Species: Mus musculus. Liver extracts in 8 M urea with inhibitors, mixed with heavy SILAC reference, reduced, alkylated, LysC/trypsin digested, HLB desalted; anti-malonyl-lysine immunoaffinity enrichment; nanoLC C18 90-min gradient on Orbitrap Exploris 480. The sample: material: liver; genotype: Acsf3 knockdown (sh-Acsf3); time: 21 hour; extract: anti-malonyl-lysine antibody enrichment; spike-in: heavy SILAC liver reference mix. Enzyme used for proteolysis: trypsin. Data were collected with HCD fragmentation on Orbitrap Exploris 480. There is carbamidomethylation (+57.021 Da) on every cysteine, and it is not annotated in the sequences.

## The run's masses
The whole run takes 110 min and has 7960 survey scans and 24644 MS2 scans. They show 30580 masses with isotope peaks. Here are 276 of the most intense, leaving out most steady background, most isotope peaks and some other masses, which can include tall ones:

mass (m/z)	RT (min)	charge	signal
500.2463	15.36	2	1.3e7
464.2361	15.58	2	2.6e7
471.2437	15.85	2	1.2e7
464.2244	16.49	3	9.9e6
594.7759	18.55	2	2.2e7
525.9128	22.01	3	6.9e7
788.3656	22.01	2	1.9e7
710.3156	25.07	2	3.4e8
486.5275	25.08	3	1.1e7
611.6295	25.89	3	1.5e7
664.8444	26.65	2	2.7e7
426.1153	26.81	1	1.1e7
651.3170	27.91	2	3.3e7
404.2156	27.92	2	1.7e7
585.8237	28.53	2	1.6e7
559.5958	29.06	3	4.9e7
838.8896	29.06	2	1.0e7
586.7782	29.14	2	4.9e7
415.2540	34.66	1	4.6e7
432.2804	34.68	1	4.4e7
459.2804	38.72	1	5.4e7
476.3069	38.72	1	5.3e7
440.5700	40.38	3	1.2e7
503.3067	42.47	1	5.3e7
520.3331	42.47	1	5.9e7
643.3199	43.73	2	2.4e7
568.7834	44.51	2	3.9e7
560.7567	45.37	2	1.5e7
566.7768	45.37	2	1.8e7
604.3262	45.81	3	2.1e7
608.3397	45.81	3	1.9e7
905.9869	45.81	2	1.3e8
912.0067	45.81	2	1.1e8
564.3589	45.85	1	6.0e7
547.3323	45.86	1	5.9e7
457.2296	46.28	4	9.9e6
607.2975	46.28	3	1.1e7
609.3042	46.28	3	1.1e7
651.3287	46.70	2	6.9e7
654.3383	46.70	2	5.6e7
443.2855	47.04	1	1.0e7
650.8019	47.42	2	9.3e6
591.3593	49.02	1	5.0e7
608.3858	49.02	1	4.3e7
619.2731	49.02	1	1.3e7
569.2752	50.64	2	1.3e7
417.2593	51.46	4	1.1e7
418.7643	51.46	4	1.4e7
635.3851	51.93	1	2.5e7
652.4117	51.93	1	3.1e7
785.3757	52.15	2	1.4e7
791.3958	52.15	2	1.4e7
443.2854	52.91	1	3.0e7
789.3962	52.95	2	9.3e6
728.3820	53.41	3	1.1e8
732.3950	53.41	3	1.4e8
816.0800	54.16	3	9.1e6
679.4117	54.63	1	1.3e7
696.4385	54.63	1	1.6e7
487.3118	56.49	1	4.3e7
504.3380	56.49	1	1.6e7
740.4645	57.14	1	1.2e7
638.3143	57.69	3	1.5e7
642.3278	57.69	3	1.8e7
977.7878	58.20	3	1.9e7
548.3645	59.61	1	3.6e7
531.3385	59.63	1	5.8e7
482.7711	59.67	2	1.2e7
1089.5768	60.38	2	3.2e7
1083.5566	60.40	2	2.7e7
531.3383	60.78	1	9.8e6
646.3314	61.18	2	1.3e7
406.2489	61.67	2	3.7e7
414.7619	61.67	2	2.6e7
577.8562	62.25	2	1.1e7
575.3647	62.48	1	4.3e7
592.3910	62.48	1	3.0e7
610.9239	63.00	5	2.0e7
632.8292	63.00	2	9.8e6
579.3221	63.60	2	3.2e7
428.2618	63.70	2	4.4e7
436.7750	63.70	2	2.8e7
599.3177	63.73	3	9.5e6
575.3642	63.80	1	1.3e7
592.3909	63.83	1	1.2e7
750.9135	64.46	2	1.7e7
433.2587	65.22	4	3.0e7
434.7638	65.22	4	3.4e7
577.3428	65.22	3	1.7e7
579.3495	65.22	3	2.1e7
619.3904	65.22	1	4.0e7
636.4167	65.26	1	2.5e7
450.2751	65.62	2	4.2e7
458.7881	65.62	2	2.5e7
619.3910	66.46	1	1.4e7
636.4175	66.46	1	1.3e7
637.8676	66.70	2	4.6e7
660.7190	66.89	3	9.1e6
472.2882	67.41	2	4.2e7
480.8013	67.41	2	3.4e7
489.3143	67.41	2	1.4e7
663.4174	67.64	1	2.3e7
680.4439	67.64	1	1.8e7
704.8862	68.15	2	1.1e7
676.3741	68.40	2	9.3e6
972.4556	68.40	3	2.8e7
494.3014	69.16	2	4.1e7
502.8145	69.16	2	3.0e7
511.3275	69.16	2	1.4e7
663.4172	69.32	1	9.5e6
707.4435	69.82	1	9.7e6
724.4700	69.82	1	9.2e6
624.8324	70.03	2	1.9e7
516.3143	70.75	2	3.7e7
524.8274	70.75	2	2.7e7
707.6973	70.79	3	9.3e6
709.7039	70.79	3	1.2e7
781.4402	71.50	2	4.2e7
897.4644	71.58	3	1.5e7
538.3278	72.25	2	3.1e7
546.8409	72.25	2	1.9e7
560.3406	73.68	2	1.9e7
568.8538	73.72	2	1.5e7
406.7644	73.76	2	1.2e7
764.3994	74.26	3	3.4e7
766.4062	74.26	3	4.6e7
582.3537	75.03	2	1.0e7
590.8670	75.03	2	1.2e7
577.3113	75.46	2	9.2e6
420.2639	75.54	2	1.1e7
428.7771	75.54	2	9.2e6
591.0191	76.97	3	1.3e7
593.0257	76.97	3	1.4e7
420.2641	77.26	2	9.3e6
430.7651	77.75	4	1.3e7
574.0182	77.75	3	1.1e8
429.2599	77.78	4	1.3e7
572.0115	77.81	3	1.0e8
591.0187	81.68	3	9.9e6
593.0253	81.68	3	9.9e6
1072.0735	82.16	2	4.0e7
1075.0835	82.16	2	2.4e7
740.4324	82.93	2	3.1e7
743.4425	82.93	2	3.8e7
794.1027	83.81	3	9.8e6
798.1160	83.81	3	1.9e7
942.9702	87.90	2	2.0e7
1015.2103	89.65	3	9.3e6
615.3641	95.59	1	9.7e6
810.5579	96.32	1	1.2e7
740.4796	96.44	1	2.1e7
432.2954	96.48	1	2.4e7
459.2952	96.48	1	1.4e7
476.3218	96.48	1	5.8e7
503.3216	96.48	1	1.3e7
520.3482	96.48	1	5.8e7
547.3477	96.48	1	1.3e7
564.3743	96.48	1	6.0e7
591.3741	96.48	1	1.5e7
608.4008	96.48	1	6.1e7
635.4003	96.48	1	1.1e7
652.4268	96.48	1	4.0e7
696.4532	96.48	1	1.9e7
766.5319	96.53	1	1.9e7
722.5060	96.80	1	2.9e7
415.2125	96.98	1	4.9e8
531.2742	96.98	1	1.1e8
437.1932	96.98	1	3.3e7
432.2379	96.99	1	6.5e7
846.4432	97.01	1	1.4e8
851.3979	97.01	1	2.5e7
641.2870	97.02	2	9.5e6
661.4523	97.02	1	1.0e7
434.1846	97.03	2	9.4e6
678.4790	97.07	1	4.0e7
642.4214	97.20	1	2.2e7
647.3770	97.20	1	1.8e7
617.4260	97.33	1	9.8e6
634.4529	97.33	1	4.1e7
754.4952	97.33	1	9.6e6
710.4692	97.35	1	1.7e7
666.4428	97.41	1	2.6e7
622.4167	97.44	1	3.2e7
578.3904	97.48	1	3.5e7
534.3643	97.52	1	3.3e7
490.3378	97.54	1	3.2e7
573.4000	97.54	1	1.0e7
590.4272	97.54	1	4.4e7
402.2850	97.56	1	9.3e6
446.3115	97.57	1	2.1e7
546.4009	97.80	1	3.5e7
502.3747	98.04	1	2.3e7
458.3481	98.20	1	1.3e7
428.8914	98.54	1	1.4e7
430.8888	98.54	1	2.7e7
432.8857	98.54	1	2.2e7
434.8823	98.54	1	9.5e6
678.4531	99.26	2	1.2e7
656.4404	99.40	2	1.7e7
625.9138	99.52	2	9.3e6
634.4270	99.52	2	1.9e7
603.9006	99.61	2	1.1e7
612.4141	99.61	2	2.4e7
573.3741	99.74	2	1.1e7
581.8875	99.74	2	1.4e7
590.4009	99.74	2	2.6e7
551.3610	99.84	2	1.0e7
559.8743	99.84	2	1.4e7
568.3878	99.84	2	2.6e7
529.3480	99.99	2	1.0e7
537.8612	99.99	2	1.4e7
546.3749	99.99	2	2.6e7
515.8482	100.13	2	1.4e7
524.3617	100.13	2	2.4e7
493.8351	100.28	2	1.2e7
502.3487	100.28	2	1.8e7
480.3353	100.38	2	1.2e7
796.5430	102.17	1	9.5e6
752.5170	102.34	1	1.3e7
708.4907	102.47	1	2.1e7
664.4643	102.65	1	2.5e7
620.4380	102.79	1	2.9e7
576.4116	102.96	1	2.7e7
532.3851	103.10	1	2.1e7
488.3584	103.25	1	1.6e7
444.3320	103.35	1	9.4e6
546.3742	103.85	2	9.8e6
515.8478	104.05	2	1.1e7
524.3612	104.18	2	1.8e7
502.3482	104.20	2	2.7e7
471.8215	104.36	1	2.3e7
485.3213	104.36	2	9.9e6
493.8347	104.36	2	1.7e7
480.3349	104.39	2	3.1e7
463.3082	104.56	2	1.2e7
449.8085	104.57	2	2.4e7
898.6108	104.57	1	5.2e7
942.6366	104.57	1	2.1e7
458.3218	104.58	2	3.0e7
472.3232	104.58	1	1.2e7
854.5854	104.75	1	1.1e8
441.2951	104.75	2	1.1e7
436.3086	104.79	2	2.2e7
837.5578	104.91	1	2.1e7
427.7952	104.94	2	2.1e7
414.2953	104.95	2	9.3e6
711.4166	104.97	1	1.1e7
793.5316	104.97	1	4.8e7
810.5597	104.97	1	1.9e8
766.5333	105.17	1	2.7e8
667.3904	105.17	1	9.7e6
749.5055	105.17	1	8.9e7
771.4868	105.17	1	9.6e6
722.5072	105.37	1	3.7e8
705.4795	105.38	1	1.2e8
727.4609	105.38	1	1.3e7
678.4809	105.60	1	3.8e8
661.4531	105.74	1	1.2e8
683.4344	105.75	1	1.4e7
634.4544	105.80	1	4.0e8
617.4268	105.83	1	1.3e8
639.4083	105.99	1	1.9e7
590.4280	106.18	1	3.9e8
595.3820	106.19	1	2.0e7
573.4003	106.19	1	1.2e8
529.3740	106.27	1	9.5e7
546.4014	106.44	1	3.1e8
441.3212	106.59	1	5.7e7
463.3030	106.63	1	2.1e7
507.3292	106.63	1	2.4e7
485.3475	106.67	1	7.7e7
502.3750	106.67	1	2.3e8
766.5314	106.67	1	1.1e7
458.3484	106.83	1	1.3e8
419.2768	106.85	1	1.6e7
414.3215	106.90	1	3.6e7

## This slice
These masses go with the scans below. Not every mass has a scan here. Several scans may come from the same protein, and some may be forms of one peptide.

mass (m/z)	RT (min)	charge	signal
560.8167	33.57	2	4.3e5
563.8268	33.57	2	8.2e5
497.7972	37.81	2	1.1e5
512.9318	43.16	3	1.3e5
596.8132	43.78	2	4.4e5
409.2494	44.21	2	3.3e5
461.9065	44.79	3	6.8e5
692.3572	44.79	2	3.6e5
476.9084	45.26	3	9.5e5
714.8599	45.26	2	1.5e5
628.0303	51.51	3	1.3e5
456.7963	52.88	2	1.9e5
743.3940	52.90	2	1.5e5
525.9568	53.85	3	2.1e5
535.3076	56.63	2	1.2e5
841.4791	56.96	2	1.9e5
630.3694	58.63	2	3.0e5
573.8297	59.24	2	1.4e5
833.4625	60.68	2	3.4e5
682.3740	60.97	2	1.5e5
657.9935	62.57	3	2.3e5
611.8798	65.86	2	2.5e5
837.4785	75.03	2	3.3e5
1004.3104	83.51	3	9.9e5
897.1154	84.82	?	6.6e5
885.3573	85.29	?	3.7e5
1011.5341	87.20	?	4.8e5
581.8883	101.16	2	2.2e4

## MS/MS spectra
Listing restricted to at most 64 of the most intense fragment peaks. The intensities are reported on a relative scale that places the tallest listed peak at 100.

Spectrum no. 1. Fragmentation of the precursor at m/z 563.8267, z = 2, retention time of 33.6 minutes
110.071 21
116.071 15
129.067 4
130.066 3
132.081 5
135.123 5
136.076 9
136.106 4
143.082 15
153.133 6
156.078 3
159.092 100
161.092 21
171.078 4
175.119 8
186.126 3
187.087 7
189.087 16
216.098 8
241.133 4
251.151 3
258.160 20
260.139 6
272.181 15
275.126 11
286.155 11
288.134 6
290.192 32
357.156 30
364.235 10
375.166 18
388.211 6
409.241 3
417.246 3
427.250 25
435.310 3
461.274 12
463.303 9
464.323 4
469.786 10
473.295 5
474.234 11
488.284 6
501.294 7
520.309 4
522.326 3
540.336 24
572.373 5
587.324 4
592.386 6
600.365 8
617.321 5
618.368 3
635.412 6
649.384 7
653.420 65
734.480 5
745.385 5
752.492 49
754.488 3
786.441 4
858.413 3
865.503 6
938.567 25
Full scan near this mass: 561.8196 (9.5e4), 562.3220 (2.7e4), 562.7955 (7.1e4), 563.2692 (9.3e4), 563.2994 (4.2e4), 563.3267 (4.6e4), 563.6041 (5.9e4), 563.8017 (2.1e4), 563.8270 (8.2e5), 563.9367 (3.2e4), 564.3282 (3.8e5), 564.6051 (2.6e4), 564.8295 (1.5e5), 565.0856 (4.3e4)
Matched peaks: 153.133 y1, 290.192 y2, 427.250 y3, 540.336 y4, 653.420 y5, 752.492 y6, 938.567 y7, 469.786 y7(2+), 520.309 y8(2+), 189.087 b2, 375.166 b3, 474.234 b4, 587.324 b5, 135.123 y1-18, 136.106 y1-17, 272.181 y2-18, 409.241 y3-18, 522.326 y4-18, 461.274 y7-17(2+), 171.078 b2-18, 357.156 b3-18, 161.092 a2, 251.151 LH internal, 258.160 WV-28 internal, 260.139 TW-28 internal, 275.126 HH internal, 286.155 WV internal, 288.134 TW internal, 364.235 ILH internal, 388.211 LHH internal, 463.303 VILH internal, 501.294 ILHH internal, 110.071 H immonium, 159.092 W immonium
Hits:
  STWVILHHK(+6.02), confident, 99%

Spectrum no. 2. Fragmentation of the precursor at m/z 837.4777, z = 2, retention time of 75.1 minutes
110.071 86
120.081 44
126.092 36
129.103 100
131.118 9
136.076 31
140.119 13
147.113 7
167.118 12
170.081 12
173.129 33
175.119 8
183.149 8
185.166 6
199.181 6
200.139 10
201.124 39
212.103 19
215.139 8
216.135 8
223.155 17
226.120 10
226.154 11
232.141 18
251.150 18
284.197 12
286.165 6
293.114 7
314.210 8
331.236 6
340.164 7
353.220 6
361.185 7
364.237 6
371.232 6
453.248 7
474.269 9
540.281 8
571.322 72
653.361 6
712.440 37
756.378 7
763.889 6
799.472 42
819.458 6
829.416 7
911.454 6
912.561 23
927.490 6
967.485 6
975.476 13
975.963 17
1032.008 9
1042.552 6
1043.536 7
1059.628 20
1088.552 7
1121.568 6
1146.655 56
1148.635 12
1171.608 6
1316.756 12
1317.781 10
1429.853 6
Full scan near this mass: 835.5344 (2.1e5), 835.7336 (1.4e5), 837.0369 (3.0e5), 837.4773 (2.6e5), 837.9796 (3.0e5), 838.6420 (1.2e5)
Matched peaks: 147.113 y1, 712.440 y6, 799.472 y7, 912.561 y8, 1059.628 y9, 1146.655 y10, 201.124 b2, 314.210 b3, 129.103 y1-18, 1042.552 b9-17, 173.129 a2, 340.164 PNQ internal, 453.248 PNQI internal, 120.081 F immonium
Hits:
  TVLK(+86.00)SFLSPNQILK, confident, 99%

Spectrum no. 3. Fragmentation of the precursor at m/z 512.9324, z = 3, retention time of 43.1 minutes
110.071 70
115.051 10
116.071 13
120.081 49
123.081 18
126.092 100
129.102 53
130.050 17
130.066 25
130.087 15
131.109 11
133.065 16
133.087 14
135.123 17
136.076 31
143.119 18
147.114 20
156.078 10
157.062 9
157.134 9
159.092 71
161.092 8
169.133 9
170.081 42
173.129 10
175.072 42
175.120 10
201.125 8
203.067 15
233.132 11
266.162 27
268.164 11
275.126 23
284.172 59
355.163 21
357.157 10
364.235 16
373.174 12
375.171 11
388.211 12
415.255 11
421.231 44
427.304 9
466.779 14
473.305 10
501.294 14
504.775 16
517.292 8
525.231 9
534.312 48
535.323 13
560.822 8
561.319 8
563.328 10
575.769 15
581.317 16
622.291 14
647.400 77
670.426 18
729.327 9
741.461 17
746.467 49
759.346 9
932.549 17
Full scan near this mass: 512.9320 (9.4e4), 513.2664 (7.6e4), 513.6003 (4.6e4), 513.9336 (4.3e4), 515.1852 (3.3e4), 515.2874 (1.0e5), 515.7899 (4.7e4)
Matched peaks: 147.114 y1, 284.172 y2, 421.231 y3, 534.312 y4, 647.400 y5, 746.467 y6, 932.549 y7, 466.779 y7(2+), 560.822 y9(2+), 203.067 b2, 129.102 y1-18, 130.087 y1-17, 266.162 y2-18, 175.072 a2, 364.235 ILH internal, 388.211 LHH internal, 501.294 ILHH internal, 110.071 H immonium, 159.092 W immonium, 561.319 y9(2+) isotope
Hits:
  DSK(+86.00)STWVILHHK, confident, 99%

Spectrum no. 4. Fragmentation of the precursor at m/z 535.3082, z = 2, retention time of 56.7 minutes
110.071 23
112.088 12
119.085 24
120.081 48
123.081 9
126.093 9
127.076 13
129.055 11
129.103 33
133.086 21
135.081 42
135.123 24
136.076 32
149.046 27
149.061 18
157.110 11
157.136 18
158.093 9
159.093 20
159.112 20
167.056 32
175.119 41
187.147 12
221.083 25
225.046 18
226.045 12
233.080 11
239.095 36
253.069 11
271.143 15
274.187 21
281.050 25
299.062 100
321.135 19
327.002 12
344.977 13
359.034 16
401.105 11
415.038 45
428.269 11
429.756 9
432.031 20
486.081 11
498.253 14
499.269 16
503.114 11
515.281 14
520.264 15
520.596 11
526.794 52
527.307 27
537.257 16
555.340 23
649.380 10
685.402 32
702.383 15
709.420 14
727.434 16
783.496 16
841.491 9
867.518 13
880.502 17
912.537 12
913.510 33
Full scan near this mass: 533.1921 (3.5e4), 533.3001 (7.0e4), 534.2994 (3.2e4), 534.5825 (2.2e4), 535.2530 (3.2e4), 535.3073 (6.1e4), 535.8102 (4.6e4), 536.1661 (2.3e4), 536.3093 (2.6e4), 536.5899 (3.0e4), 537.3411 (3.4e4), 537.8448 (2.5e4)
Matched peaks: 175.119 y1, 515.281 y4, 727.434 y6, 913.510 y7, 555.340 b4, 709.420 b6, 157.110 y1-18, 158.093 y1-17, 498.253 y4-17, 428.269 a3, 526.794 p-17(2+), 112.088 R-17 immonium, 159.093 W immonium
Hits:
  RWLVPGWR, confident, 99%

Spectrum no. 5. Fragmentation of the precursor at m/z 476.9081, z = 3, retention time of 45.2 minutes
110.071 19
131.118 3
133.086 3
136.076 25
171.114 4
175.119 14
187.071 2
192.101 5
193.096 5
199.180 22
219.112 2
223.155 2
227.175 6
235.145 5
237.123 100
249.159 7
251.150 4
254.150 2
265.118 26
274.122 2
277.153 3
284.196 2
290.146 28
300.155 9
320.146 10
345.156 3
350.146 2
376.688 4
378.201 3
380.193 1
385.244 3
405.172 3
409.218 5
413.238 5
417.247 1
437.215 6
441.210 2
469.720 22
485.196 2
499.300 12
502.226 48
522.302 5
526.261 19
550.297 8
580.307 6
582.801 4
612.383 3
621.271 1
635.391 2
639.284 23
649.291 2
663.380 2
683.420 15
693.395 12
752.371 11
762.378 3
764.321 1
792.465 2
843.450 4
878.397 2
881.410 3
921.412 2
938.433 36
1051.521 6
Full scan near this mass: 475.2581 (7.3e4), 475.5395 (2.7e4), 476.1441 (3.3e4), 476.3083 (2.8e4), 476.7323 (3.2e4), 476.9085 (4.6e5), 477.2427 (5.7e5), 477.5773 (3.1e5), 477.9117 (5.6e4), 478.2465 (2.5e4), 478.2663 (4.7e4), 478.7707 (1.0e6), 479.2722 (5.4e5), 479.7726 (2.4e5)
Matched peaks: 175.119 y1, 290.146 y2, 405.172 y3, 502.226 y4, 639.284 y5, 320.146 y5(2+), 752.371 y6, 376.688 y6(2+), 881.410 y7, 441.210 y7(2+), 938.433 y8, 469.720 y8(2+), 1051.521 y9, 526.261 y9(2+), 582.801 y10(2+), 265.118 b2, 378.201 b3, 485.196 y4-17, 621.271 y5-18, 921.412 y8-17, 237.123 a2, 171.114 IG internal, 187.071 GE internal, 199.180 II-28 internal, 223.155 LH-28 internal, 227.175 II internal, 249.159 YI-28 internal, 251.150 LH internal, 277.153 YI internal, 284.196 IIG internal, 300.155 IGE internal, 350.146 HPD internal, 380.193 ELH internal, 413.238 IIGE internal, 437.215 GELH internal, 110.071 H immonium, 136.076 Y immonium
Hits:
  TYIIGELHPDDR, confident, 99%

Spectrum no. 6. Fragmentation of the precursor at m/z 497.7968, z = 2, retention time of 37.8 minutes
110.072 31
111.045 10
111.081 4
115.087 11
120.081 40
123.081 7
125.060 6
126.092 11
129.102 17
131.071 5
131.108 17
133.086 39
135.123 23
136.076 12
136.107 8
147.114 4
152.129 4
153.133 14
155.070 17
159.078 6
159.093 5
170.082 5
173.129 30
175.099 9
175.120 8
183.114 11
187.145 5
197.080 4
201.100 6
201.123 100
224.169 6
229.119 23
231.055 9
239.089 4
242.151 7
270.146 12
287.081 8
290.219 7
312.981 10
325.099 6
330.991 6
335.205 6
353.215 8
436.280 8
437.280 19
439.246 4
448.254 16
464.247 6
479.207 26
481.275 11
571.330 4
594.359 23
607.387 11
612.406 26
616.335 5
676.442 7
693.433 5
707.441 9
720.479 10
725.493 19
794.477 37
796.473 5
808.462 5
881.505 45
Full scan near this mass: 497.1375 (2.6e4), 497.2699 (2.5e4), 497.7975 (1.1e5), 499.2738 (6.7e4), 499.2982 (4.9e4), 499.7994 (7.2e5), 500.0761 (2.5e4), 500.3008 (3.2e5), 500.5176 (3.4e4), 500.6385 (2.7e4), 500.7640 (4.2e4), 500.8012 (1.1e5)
Matched peaks: 153.133 y1, 224.169 y2, 353.215 y3, 481.275 y4, 594.359 y5, 707.441 y6, 794.477 y7, 881.505 y8, 201.123 b2, 135.123 y1-18, 136.107 y1-17, 335.205 y3-18, 464.247 y4-17, 183.114 b2-18, 270.146 b3-18, 173.129 a2
Hits:
  ISSLLQEAK(+6.02), confident, 99%

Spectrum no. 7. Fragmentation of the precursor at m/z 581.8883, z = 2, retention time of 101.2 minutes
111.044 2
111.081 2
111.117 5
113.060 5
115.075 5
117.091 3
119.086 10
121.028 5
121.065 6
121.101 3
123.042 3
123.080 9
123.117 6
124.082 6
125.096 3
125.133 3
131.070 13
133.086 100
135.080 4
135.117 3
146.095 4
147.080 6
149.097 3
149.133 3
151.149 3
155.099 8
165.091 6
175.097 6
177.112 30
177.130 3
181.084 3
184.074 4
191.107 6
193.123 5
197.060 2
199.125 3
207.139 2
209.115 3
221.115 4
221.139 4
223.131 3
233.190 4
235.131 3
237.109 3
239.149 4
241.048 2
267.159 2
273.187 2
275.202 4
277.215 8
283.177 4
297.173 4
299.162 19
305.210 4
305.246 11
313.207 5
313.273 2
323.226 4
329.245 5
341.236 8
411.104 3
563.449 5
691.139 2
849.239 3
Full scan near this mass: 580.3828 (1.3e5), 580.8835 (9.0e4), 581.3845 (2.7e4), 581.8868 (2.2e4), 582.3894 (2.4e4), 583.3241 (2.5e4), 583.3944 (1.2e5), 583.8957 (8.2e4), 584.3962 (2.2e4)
Matched peaks: nothing assigned
Hits: no reliable match

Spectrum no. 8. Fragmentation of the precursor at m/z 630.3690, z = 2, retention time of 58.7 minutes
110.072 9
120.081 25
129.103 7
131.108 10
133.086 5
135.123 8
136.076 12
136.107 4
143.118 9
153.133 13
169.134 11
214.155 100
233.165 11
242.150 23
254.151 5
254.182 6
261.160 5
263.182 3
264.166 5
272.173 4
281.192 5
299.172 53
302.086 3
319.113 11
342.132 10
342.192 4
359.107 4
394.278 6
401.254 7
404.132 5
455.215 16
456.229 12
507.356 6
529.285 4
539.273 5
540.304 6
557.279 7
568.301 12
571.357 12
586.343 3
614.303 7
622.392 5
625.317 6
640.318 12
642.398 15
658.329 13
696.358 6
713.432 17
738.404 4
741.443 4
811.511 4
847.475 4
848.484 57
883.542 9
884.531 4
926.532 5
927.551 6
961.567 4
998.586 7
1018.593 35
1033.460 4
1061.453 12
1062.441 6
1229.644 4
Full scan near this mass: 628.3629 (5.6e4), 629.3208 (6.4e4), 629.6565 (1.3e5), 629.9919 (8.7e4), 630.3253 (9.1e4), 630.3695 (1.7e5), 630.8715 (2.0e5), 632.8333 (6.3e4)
Matched peaks: 153.133 y1, 281.192 y2, 394.278 y3, 622.392 y5, 848.484 y7, 961.567 y8, 299.172 b3, 135.123 y1-18, 136.107 y1-17, 263.182 y2-18, 264.166 y2-17, 455.215 PEEV internal, 568.301 PEEVI internal, 696.358 PEEVIQ internal
Hits:
  LANLPEEVIQK(+6.02), confident, 99%

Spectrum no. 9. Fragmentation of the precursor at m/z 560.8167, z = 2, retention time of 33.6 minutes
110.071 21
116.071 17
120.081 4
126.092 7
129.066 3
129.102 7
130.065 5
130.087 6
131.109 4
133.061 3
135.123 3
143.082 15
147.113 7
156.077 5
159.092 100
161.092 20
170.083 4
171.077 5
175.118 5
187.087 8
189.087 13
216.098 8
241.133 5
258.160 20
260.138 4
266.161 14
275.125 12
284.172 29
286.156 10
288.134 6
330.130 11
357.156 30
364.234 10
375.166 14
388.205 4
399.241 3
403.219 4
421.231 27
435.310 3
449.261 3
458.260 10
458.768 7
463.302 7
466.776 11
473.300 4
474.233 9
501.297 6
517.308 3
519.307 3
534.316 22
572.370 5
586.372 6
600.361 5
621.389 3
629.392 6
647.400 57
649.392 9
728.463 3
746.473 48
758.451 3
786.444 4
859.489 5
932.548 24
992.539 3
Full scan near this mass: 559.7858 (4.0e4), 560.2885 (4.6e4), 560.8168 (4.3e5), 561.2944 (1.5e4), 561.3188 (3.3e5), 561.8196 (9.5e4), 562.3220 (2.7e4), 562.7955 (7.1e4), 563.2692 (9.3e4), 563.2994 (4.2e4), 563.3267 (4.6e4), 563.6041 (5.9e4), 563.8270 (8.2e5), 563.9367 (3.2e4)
Relative to scan 1, the neutral mass is about 6.02 Da lighter. Recurring here: scan 1's b2, b3 and b4. Shifted by that mass: scan 1's y1 to 147.113, y2 to 284.172, y3 to 421.231, y4 to 534.316, y5 to 647.400.
Matched peaks: 147.113 y1, 284.172 y2, 421.231 y3, 534.316 y4, 647.400 y5, 746.473 y6, 932.548 y7, 466.776 y7(2+), 189.087 b2, 375.166 b3, 474.233 b4, 129.102 y1-18, 130.087 y1-17, 266.161 y2-18, 403.219 y3-18, 458.260 y7-17(2+), 171.077 b2-18, 357.156 b3-18, 161.092 a2, 258.160 WV-28 internal, 260.138 TW-28 internal, 275.125 HH internal, 286.156 WV internal, 288.134 TW internal, 364.234 ILH internal, 399.241 WVI internal, 463.302 VILH internal, 501.297 ILHH internal, 110.071 H immonium, 159.092 W immonium
Hits:
  STWVILHHK, confident, 99%

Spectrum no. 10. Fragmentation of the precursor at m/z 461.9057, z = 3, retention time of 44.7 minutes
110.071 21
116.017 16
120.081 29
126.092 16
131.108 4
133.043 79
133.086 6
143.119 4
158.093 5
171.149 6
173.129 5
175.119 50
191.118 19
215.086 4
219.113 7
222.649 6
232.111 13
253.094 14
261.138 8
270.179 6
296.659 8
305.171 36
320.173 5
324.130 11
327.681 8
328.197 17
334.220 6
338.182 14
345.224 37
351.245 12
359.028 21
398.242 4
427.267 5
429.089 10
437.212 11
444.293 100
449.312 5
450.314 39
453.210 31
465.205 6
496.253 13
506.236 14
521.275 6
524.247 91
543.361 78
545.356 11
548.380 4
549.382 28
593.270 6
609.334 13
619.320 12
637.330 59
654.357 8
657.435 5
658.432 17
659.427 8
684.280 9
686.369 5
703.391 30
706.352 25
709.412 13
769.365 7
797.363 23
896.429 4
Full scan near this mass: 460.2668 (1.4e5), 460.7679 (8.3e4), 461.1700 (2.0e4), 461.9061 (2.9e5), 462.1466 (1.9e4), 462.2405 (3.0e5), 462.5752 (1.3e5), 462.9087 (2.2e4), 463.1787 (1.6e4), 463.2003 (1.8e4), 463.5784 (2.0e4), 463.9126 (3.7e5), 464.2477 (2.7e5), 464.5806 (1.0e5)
Matched peaks: 175.119 y1, 338.182 b3, 453.210 b4, 524.247 b5, 637.330 b6, 797.363 b7, 896.429 b8, 158.093 y1-17, 320.173 b3-18, 506.236 b5-18, 619.320 b6-18, 173.129 a2, 496.253 a5, 609.334 a6, 769.365 a7, 324.130 HDA internal, 437.212 LHDA internal, 110.071 H immonium, 133.043 C(cam) immonium
Hits:
  SLHDALCVVK(+86.00)R, confident, 99%

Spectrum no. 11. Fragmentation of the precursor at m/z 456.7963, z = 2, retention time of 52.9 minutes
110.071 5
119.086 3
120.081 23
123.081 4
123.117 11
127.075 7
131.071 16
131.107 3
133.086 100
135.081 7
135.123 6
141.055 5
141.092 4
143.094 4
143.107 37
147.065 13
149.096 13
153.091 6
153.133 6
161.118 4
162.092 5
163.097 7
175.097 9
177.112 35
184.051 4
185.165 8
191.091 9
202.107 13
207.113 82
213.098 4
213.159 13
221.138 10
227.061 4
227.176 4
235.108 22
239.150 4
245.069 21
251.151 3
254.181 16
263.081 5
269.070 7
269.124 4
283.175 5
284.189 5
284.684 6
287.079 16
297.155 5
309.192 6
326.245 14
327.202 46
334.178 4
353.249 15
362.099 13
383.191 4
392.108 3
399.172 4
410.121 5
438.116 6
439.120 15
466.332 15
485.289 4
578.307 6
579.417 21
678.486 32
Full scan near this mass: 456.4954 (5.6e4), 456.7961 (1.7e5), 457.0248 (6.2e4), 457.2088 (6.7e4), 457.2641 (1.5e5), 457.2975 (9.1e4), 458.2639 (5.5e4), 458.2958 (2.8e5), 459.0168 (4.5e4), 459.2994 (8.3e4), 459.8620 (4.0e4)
Matched peaks: 153.133 y1, 254.181 y2, 353.249 y3, 466.332 y4, 579.417 y5, 678.486 y6, 235.108 b2, 334.178 b3, 135.123 y1-18, 207.113 a2, 326.245 VII internal, 120.081 F immonium
Hits:
  SFVIIVTK(+6.02), confident, 99%

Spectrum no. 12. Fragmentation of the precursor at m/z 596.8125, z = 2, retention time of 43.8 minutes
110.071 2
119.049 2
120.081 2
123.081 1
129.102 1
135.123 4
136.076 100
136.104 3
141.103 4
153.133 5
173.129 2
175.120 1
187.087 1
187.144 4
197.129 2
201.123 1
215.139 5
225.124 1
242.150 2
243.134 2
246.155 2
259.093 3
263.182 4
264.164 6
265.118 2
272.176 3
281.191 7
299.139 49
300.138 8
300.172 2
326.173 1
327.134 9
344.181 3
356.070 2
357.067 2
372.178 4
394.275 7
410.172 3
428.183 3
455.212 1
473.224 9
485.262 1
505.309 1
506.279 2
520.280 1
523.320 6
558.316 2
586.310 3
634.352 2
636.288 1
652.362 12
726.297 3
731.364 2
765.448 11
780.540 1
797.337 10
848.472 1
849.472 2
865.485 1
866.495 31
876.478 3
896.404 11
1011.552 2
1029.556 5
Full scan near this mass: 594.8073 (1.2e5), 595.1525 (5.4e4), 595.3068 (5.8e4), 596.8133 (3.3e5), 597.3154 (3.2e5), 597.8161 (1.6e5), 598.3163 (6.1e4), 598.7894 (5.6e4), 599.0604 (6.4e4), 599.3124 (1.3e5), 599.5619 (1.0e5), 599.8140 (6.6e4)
Matched peaks: 153.133 y1, 281.191 y2, 394.275 y3, 523.320 y4, 652.362 y5, 765.448 y6, 866.495 y7, 1029.556 y8, 327.134 b2, 428.183 b3, 135.123 y1-18, 136.104 y1-17, 263.182 y2-18, 264.164 y2-17, 505.309 y4-18, 634.352 y5-18, 849.472 y7-17, 1011.552 y8-18, 506.279 y8-18(2+), 410.172 b3-18, 299.139 a2, 187.144 TL-28 internal, 197.129 TL-18 internal, 215.139 TL internal, 225.124 LE-18 internal, 242.150 IQ internal, 243.134 LE internal, 259.093 EE internal, 265.118 YT internal, 326.173 TLE-18 internal, 344.181 TLE internal, 372.178 LEE internal, 473.224 TLEE internal, 485.262 LEEI internal, 136.076 Y immonium
Hits:
  YYTLEEIQK(+6.02), confident, 99%

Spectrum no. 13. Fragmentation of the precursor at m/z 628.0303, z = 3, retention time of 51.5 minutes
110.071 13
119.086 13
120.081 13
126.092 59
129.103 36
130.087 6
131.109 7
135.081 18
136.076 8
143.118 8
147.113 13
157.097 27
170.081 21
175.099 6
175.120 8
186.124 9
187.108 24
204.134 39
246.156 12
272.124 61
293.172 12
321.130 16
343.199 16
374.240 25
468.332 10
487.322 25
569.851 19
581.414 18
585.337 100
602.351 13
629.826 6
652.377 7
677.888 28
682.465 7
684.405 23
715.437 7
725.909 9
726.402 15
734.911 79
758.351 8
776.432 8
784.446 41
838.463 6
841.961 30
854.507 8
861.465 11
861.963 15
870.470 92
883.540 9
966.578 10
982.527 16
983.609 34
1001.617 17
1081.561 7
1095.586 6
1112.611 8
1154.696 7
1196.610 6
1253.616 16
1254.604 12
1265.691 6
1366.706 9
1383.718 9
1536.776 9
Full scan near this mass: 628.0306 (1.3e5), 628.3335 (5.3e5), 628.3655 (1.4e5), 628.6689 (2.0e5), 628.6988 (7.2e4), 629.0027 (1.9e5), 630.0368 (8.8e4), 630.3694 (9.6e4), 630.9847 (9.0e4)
Matched peaks: 175.120 y1, 246.156 y2, 585.337 y5, 293.172 y5(2+), 684.405 y6, 468.332 b4, 581.414 b5, 682.465 b6, 883.540 b9, 982.527 y8-17, 1095.586 y10-18, 120.081 b2-17(2+), 966.578 b10-18
Hits:
  RVVLITSGGTK(+86.00)VPLEAR, fairly confident, 95%

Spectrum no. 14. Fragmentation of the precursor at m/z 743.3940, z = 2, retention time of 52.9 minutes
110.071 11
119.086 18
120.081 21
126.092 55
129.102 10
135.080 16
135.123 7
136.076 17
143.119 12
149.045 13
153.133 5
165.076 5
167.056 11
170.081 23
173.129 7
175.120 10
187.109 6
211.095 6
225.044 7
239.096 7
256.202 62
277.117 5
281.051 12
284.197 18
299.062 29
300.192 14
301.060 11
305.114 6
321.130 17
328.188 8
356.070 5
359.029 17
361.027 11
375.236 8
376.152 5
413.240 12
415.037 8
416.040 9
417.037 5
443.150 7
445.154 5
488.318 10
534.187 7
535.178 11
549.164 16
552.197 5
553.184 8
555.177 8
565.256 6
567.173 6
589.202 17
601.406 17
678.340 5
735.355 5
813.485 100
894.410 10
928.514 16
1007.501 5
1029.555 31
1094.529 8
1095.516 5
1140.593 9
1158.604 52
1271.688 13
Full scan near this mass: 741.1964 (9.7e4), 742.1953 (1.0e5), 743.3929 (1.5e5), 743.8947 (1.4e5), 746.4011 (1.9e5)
Matched peaks: 175.120 y1, 375.236 y3, 488.318 y4, 601.406 y5, 813.485 y7, 928.514 y8, 1029.555 y9, 1158.604 y10, 1271.688 y11, 328.188 b2, 1140.593 y10-18, 1094.529 b9-17, 187.109 a1, 300.192 a2
Hits:
  K(+86.00)LETDPDIIISR, fairly confident, 90%

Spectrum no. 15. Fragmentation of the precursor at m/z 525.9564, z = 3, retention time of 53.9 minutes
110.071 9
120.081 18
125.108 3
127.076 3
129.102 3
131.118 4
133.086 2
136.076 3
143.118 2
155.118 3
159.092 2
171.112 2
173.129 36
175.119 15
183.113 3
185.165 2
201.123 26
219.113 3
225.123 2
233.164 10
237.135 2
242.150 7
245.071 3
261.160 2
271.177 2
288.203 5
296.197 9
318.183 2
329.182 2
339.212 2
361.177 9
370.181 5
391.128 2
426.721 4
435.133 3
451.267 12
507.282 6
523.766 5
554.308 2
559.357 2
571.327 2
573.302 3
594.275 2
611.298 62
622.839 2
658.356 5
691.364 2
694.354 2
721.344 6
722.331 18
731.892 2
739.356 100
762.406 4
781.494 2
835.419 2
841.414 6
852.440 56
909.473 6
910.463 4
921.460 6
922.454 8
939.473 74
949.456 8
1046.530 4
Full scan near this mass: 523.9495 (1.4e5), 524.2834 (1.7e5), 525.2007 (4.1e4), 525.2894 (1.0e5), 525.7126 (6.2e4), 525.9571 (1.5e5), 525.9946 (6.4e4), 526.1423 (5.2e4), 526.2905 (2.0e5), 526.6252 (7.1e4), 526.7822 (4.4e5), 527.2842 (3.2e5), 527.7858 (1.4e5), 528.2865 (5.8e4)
Matched peaks: 339.212 y2, 691.364 y5, 762.406 y6, 909.473 y7, 1046.530 y8, 523.766 y8(2+), 573.302 y9(2+), 622.839 y10(2+), 658.356 y11(2+), 731.892 y12(2+), 261.160 b2, 233.164 a2, 110.071 H immonium, 120.081 F immonium, 159.092 W immonium
Hits:
  LFAVVHFASHQWK(+6.02), fairly confident, 90%

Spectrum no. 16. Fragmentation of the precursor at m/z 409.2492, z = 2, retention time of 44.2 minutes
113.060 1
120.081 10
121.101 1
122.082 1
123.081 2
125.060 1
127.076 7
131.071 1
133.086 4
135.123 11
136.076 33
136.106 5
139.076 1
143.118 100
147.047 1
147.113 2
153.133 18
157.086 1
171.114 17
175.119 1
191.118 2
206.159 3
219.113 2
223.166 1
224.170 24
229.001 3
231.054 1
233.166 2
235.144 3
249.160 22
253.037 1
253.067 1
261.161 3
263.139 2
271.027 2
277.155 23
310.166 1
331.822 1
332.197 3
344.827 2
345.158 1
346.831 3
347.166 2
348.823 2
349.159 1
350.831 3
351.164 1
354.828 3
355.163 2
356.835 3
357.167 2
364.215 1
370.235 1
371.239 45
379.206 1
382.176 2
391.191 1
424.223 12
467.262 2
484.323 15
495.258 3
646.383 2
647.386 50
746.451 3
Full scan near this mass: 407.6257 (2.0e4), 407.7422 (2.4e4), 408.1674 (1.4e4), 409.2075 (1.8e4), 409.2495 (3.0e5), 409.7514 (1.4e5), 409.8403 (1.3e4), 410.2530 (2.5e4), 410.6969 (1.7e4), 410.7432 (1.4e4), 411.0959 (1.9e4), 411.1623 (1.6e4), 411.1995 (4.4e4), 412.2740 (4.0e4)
Matched peaks: 153.133 y1, 224.170 y2, 371.239 y3, 484.323 y4, 647.386 y5, 746.451 y6, 171.114 b2, 135.123 y1-18, 136.106 y1-17, 206.159 y2-18, 143.118 a2, 191.118 FA-28 internal, 219.113 FA internal, 233.166 IF-28 internal, 235.144 VY-28 internal, 249.160 YI-28 internal, 261.161 IF internal, 263.139 VY internal, 277.155 YI internal, 332.197 IFA internal, 424.223 YIF internal, 495.258 YIFA internal, 120.081 F immonium, 136.076 Y immonium
Hits:
  AVYIFAK(+6.02), confident, 99%

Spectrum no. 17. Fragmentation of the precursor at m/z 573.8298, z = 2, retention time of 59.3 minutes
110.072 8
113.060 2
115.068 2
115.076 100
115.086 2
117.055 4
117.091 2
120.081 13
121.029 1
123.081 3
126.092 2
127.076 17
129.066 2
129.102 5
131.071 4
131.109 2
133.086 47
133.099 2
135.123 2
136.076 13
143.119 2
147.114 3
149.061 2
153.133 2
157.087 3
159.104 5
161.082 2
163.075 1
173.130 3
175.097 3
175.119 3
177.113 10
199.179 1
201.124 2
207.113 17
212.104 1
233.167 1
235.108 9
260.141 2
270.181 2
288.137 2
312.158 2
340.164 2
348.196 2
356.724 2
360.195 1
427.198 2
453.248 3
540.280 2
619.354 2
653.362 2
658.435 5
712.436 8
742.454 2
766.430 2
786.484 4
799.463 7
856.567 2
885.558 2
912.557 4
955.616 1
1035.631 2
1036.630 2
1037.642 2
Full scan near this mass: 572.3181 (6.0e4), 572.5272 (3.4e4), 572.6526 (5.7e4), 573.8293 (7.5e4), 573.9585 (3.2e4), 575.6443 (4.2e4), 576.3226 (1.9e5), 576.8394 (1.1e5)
Against scan 2, this peptide measures about 527.30 Da lighter. Recurring here: scan 2's y1, y6, y7 and y8.
Matched peaks: 147.114 y1, 712.436 y6, 356.724 y6(2+), 799.463 y7, 912.557 y8, 235.108 b2, 348.196 b3, 129.102 y1-18, 207.113 a2, 120.081 F immonium
Hits:
  SFLSPNQILK, fairly confident, 90%

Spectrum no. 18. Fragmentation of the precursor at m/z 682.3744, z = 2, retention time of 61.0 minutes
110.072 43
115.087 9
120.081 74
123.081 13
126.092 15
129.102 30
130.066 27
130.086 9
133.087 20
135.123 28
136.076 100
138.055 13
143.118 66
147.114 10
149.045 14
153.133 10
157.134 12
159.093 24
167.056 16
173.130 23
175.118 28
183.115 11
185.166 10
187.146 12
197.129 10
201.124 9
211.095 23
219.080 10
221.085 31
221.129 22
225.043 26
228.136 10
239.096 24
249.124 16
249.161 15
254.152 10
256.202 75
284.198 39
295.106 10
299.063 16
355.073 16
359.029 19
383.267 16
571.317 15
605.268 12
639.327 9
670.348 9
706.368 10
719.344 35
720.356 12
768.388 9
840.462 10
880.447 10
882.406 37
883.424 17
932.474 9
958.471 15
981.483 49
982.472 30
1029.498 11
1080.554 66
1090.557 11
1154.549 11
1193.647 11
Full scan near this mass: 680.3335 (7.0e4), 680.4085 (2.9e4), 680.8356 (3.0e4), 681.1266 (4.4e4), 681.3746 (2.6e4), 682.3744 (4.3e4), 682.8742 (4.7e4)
Matched peaks: 639.327 y5, 981.483 y8, 1080.554 y9, 1193.647 y10, 284.198 b3, 383.267 b4, 143.118 a2, 256.202 a3, 159.093 W immonium
Hits:
  LGLVGWVQNTDR(+6.02), tentative, 40%

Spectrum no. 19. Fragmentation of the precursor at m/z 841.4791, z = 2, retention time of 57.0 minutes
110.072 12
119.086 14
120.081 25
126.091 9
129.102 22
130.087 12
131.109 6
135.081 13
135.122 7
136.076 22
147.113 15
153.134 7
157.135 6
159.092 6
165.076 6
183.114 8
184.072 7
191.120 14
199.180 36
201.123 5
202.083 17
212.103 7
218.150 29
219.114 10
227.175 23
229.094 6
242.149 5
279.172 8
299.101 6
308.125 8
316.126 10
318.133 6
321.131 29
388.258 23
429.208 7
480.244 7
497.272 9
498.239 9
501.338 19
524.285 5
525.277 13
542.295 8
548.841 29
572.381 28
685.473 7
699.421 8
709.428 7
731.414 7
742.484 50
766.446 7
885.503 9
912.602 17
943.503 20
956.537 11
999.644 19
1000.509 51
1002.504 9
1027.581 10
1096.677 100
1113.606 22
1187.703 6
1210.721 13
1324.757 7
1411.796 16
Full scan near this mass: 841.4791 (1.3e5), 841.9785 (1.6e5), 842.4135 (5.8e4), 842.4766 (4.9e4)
Matched peaks: 147.113 y1, 218.150 y2, 388.258 y4, 501.338 y5, 572.381 y6, 685.473 y7, 742.484 y8, 227.175 b2, 542.295 b5, 129.102 y1-18, 130.087 y1-17, 201.123 y2-17, 524.285 b5-18, 525.277 b5-17, 199.180 a2, 242.149 GLA internal, 316.126 SNN internal, 429.208 LSNN internal
Hits:
  ILSNNPSK(+86.00)GLALGIAK, confident, 99%

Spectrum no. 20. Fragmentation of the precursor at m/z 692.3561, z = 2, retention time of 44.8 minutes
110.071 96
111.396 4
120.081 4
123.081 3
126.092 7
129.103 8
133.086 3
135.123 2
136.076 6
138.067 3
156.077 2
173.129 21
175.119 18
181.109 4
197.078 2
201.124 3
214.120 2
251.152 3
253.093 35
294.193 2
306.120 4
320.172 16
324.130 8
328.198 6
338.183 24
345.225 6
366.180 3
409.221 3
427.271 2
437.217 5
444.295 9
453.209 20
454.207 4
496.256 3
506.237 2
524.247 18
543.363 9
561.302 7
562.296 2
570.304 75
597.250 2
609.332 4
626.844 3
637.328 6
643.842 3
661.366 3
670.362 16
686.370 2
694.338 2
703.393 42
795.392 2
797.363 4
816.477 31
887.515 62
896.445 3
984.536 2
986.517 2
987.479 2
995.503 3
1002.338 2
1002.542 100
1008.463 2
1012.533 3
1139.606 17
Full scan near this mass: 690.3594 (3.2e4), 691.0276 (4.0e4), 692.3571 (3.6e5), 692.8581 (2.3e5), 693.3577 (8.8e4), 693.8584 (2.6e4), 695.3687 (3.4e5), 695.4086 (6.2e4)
Same neutral mass as scan 10, at another charge and at about the same time. The peaks in common include scan 10's b3, b4, b5, b6, b7 and y1.
Matched peaks: 175.119 y1, 201.124 b2, 338.183 b3, 453.209 b4, 524.247 b5, 637.328 b6, 797.363 b7, 995.503 b9, 320.172 b3-18, 506.237 b5-18, 173.129 a2, 496.256 a5, 324.130 HDA internal, 366.180 LHD internal, 437.217 LHDA internal, 110.071 H immonium
Hits:
  SLHDALCVVK(+86.00)R, confident, 99%

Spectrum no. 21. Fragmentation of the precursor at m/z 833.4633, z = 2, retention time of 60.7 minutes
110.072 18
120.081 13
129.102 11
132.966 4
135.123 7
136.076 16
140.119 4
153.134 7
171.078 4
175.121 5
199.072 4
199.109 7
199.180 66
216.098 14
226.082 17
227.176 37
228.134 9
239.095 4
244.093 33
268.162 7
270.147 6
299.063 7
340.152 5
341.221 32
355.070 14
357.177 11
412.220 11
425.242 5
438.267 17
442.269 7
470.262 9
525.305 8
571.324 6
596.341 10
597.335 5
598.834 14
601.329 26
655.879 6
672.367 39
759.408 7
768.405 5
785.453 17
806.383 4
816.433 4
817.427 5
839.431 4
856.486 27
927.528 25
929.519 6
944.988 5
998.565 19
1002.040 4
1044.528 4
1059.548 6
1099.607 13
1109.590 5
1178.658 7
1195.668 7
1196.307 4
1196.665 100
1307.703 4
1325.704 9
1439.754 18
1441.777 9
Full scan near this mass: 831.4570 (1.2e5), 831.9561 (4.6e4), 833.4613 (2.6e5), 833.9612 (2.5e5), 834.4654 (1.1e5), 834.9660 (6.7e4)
Matched peaks: 341.221 y3, 438.267 y4, 571.324 b5, 672.367 b6, 785.453 b7, 998.565 b9, 1099.607 b10, 1325.704 b12, 129.102 y1-18, 1307.703 b12-18
Hits:
  RSEVVTLNVTEPPPK, confident, 99%

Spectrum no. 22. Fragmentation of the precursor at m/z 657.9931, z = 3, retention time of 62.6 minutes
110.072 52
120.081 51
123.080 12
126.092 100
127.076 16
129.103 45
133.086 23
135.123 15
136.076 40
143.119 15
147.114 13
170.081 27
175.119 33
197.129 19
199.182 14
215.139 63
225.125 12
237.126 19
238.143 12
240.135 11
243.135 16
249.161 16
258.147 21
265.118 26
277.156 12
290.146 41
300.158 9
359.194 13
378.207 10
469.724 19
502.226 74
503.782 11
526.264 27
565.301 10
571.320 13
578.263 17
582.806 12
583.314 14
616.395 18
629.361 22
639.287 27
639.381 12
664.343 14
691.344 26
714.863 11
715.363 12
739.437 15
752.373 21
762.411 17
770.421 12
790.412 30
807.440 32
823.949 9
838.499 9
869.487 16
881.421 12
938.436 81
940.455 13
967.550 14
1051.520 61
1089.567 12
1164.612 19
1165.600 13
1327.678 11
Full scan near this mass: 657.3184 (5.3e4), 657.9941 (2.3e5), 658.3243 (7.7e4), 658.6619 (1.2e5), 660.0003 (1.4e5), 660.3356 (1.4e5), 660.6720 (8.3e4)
Compared with scan 5, the neutral mass is about 543.26 Da heavier. Recurring here: scan 5's y5, y6, y7, y8, y8(2+), y9, y9(2+) and y10(2+).
Matched peaks: 175.119 y1, 290.146 y2, 502.226 y4, 639.287 y5, 752.373 y6, 881.421 y7, 938.436 y8, 469.724 y8(2+), 1051.520 y9, 526.264 y9(2+), 1164.612 y10, 582.806 y10(2+), 1327.678 y11, 664.343 y11(2+), 714.863 y12(2+), 243.135 b2, 225.125 b2-18, 215.139 a2, 237.126 TY-28 internal, 249.161 YI-28 internal, 265.118 TY internal, 277.156 YI internal, 300.158 IGE internal, 378.207 TYI internal, 110.072 H immonium, 136.076 Y immonium, 715.363 y12(2+) isotope
Hits:
  ELSK(+86.00)TYIIGELHPDDR, confident, 99%

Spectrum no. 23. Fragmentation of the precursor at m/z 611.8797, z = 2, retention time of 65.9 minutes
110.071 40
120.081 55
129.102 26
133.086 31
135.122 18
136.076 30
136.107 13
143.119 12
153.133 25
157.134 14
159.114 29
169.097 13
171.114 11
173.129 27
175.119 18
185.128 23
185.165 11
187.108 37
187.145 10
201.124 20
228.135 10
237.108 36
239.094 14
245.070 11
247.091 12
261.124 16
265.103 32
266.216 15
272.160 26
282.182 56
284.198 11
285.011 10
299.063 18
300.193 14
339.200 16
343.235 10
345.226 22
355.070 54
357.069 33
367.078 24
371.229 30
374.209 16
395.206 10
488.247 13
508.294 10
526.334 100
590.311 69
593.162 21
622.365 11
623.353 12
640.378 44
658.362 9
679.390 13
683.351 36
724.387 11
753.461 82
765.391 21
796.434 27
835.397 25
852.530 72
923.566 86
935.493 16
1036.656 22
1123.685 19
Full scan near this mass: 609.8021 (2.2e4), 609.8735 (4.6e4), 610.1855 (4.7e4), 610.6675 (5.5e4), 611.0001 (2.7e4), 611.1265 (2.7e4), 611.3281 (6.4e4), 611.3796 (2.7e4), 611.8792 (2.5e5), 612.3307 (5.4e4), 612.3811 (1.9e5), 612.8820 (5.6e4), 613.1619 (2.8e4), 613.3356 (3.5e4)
Matched peaks: 153.133 y1, 266.216 y2, 526.334 y4, 640.378 y5, 753.461 y6, 852.530 y7, 923.566 y8, 1036.656 y9, 1123.685 y10, 187.108 b2, 300.193 b3, 371.229 b4, 135.122 y1-18, 136.107 y1-17, 623.353 y5-17, 169.097 b2-18, 282.182 b3-18, 159.114 a2, 343.235 a4, 143.119 AV-28 internal, 157.134 LA-28 internal, 171.114 AV internal, 173.129 SL-28 internal, 185.128 LA internal, 201.124 SL internal, 228.135 LN internal, 261.124 PY internal, 272.160 SLA internal, 284.198 LAV internal, 374.209 PYI internal, 136.076 Y immonium
Hits:
  VSLAVLNPYIK(+6.02), confident, 99%

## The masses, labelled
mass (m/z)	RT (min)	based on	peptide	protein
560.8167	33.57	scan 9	STWVILHHK	Cyb5a
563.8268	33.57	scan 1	STWVILHHK(+6.02)	Cyb5a
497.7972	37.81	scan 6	ISSLLQEAK(+6.02)	Ftcd
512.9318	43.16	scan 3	DSK(+86.00)STWVILHHK	Cyb5a
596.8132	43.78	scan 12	YYTLEEIQK(+6.02)	Cyb5a
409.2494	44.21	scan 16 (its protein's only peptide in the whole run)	AVYIFAK(+6.02)	glutathione transferase (G3UYJ7) (or a close relative) (rests on one peptide)
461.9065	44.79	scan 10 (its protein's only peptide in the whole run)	SLHDALCVVK(+86.00)R	Tcp1 (rests on one peptide)
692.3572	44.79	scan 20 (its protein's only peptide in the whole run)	SLHDALCVVK(+86.00)R	Tcp1 (rests on one peptide)
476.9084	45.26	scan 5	TYIIGELHPDDR	Cyb5a
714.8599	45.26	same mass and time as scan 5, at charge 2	TYIIGELHPDDR	Cyb5a
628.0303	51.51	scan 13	RVVLITSGGTK(+86.00)VPLEAR	Ppcs
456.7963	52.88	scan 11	SFVIIVTK(+6.02)	Ppcs
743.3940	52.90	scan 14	K(+86.00)LETDPDIIISR	Ppcs
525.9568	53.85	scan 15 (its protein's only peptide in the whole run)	LFAVVHFASHQWK(+6.02)	Mrpl21 (rests on one peptide)
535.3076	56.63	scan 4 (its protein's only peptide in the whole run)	RWLVPGWR	Tat (rests on one peptide)
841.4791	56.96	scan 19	ILSNNPSK(+86.00)GLALGIAK	Gss
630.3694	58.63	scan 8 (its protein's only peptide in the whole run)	LANLPEEVIQK(+6.02)	Msh6 (rests on one peptide)
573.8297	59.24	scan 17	SFLSPNQILK	Atp5po
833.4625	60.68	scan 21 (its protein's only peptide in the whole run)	RSEVVTLNVTEPPPK	Fcrl2 (rests on one peptide)
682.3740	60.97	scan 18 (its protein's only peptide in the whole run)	LGLVGWVQNTDR(+6.02) (only a guess)	Acyp1, if the peptide is right (rests on one peptide)
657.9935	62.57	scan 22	ELSK(+86.00)TYIIGELHPDDR	Cyb5a
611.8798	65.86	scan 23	VSLAVLNPYIK(+6.02)	Atp5po
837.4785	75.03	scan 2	TVLK(+86.00)SFLSPNQILK	Atp5po
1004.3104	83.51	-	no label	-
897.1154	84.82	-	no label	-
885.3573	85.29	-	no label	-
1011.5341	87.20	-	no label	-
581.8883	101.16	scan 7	no label	-

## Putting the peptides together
- Scans 1, 3, 5, 9, 12 and 22: 5 peptides of Cytochrome b5 (Cyb5a, P56395). These scans cover residues 11-19, 22-33 and 74-89 of its 134 residues.
- Scans 2, 17 and 23: 3 peptides of ATP synthase peripheral stalk subunit OSCP, mitochondrial (Atp5po, Q9DB20). These scans cover residues 74-84 and 159-172 of its 213 residues.
- Scans 11, 13 and 14: 3 peptides of Phosphopantothenate--cysteine ligase (Ppcs, Q8VDG5). These scans cover residues 36-52, 231-242 and 265-272 of its 311 residues.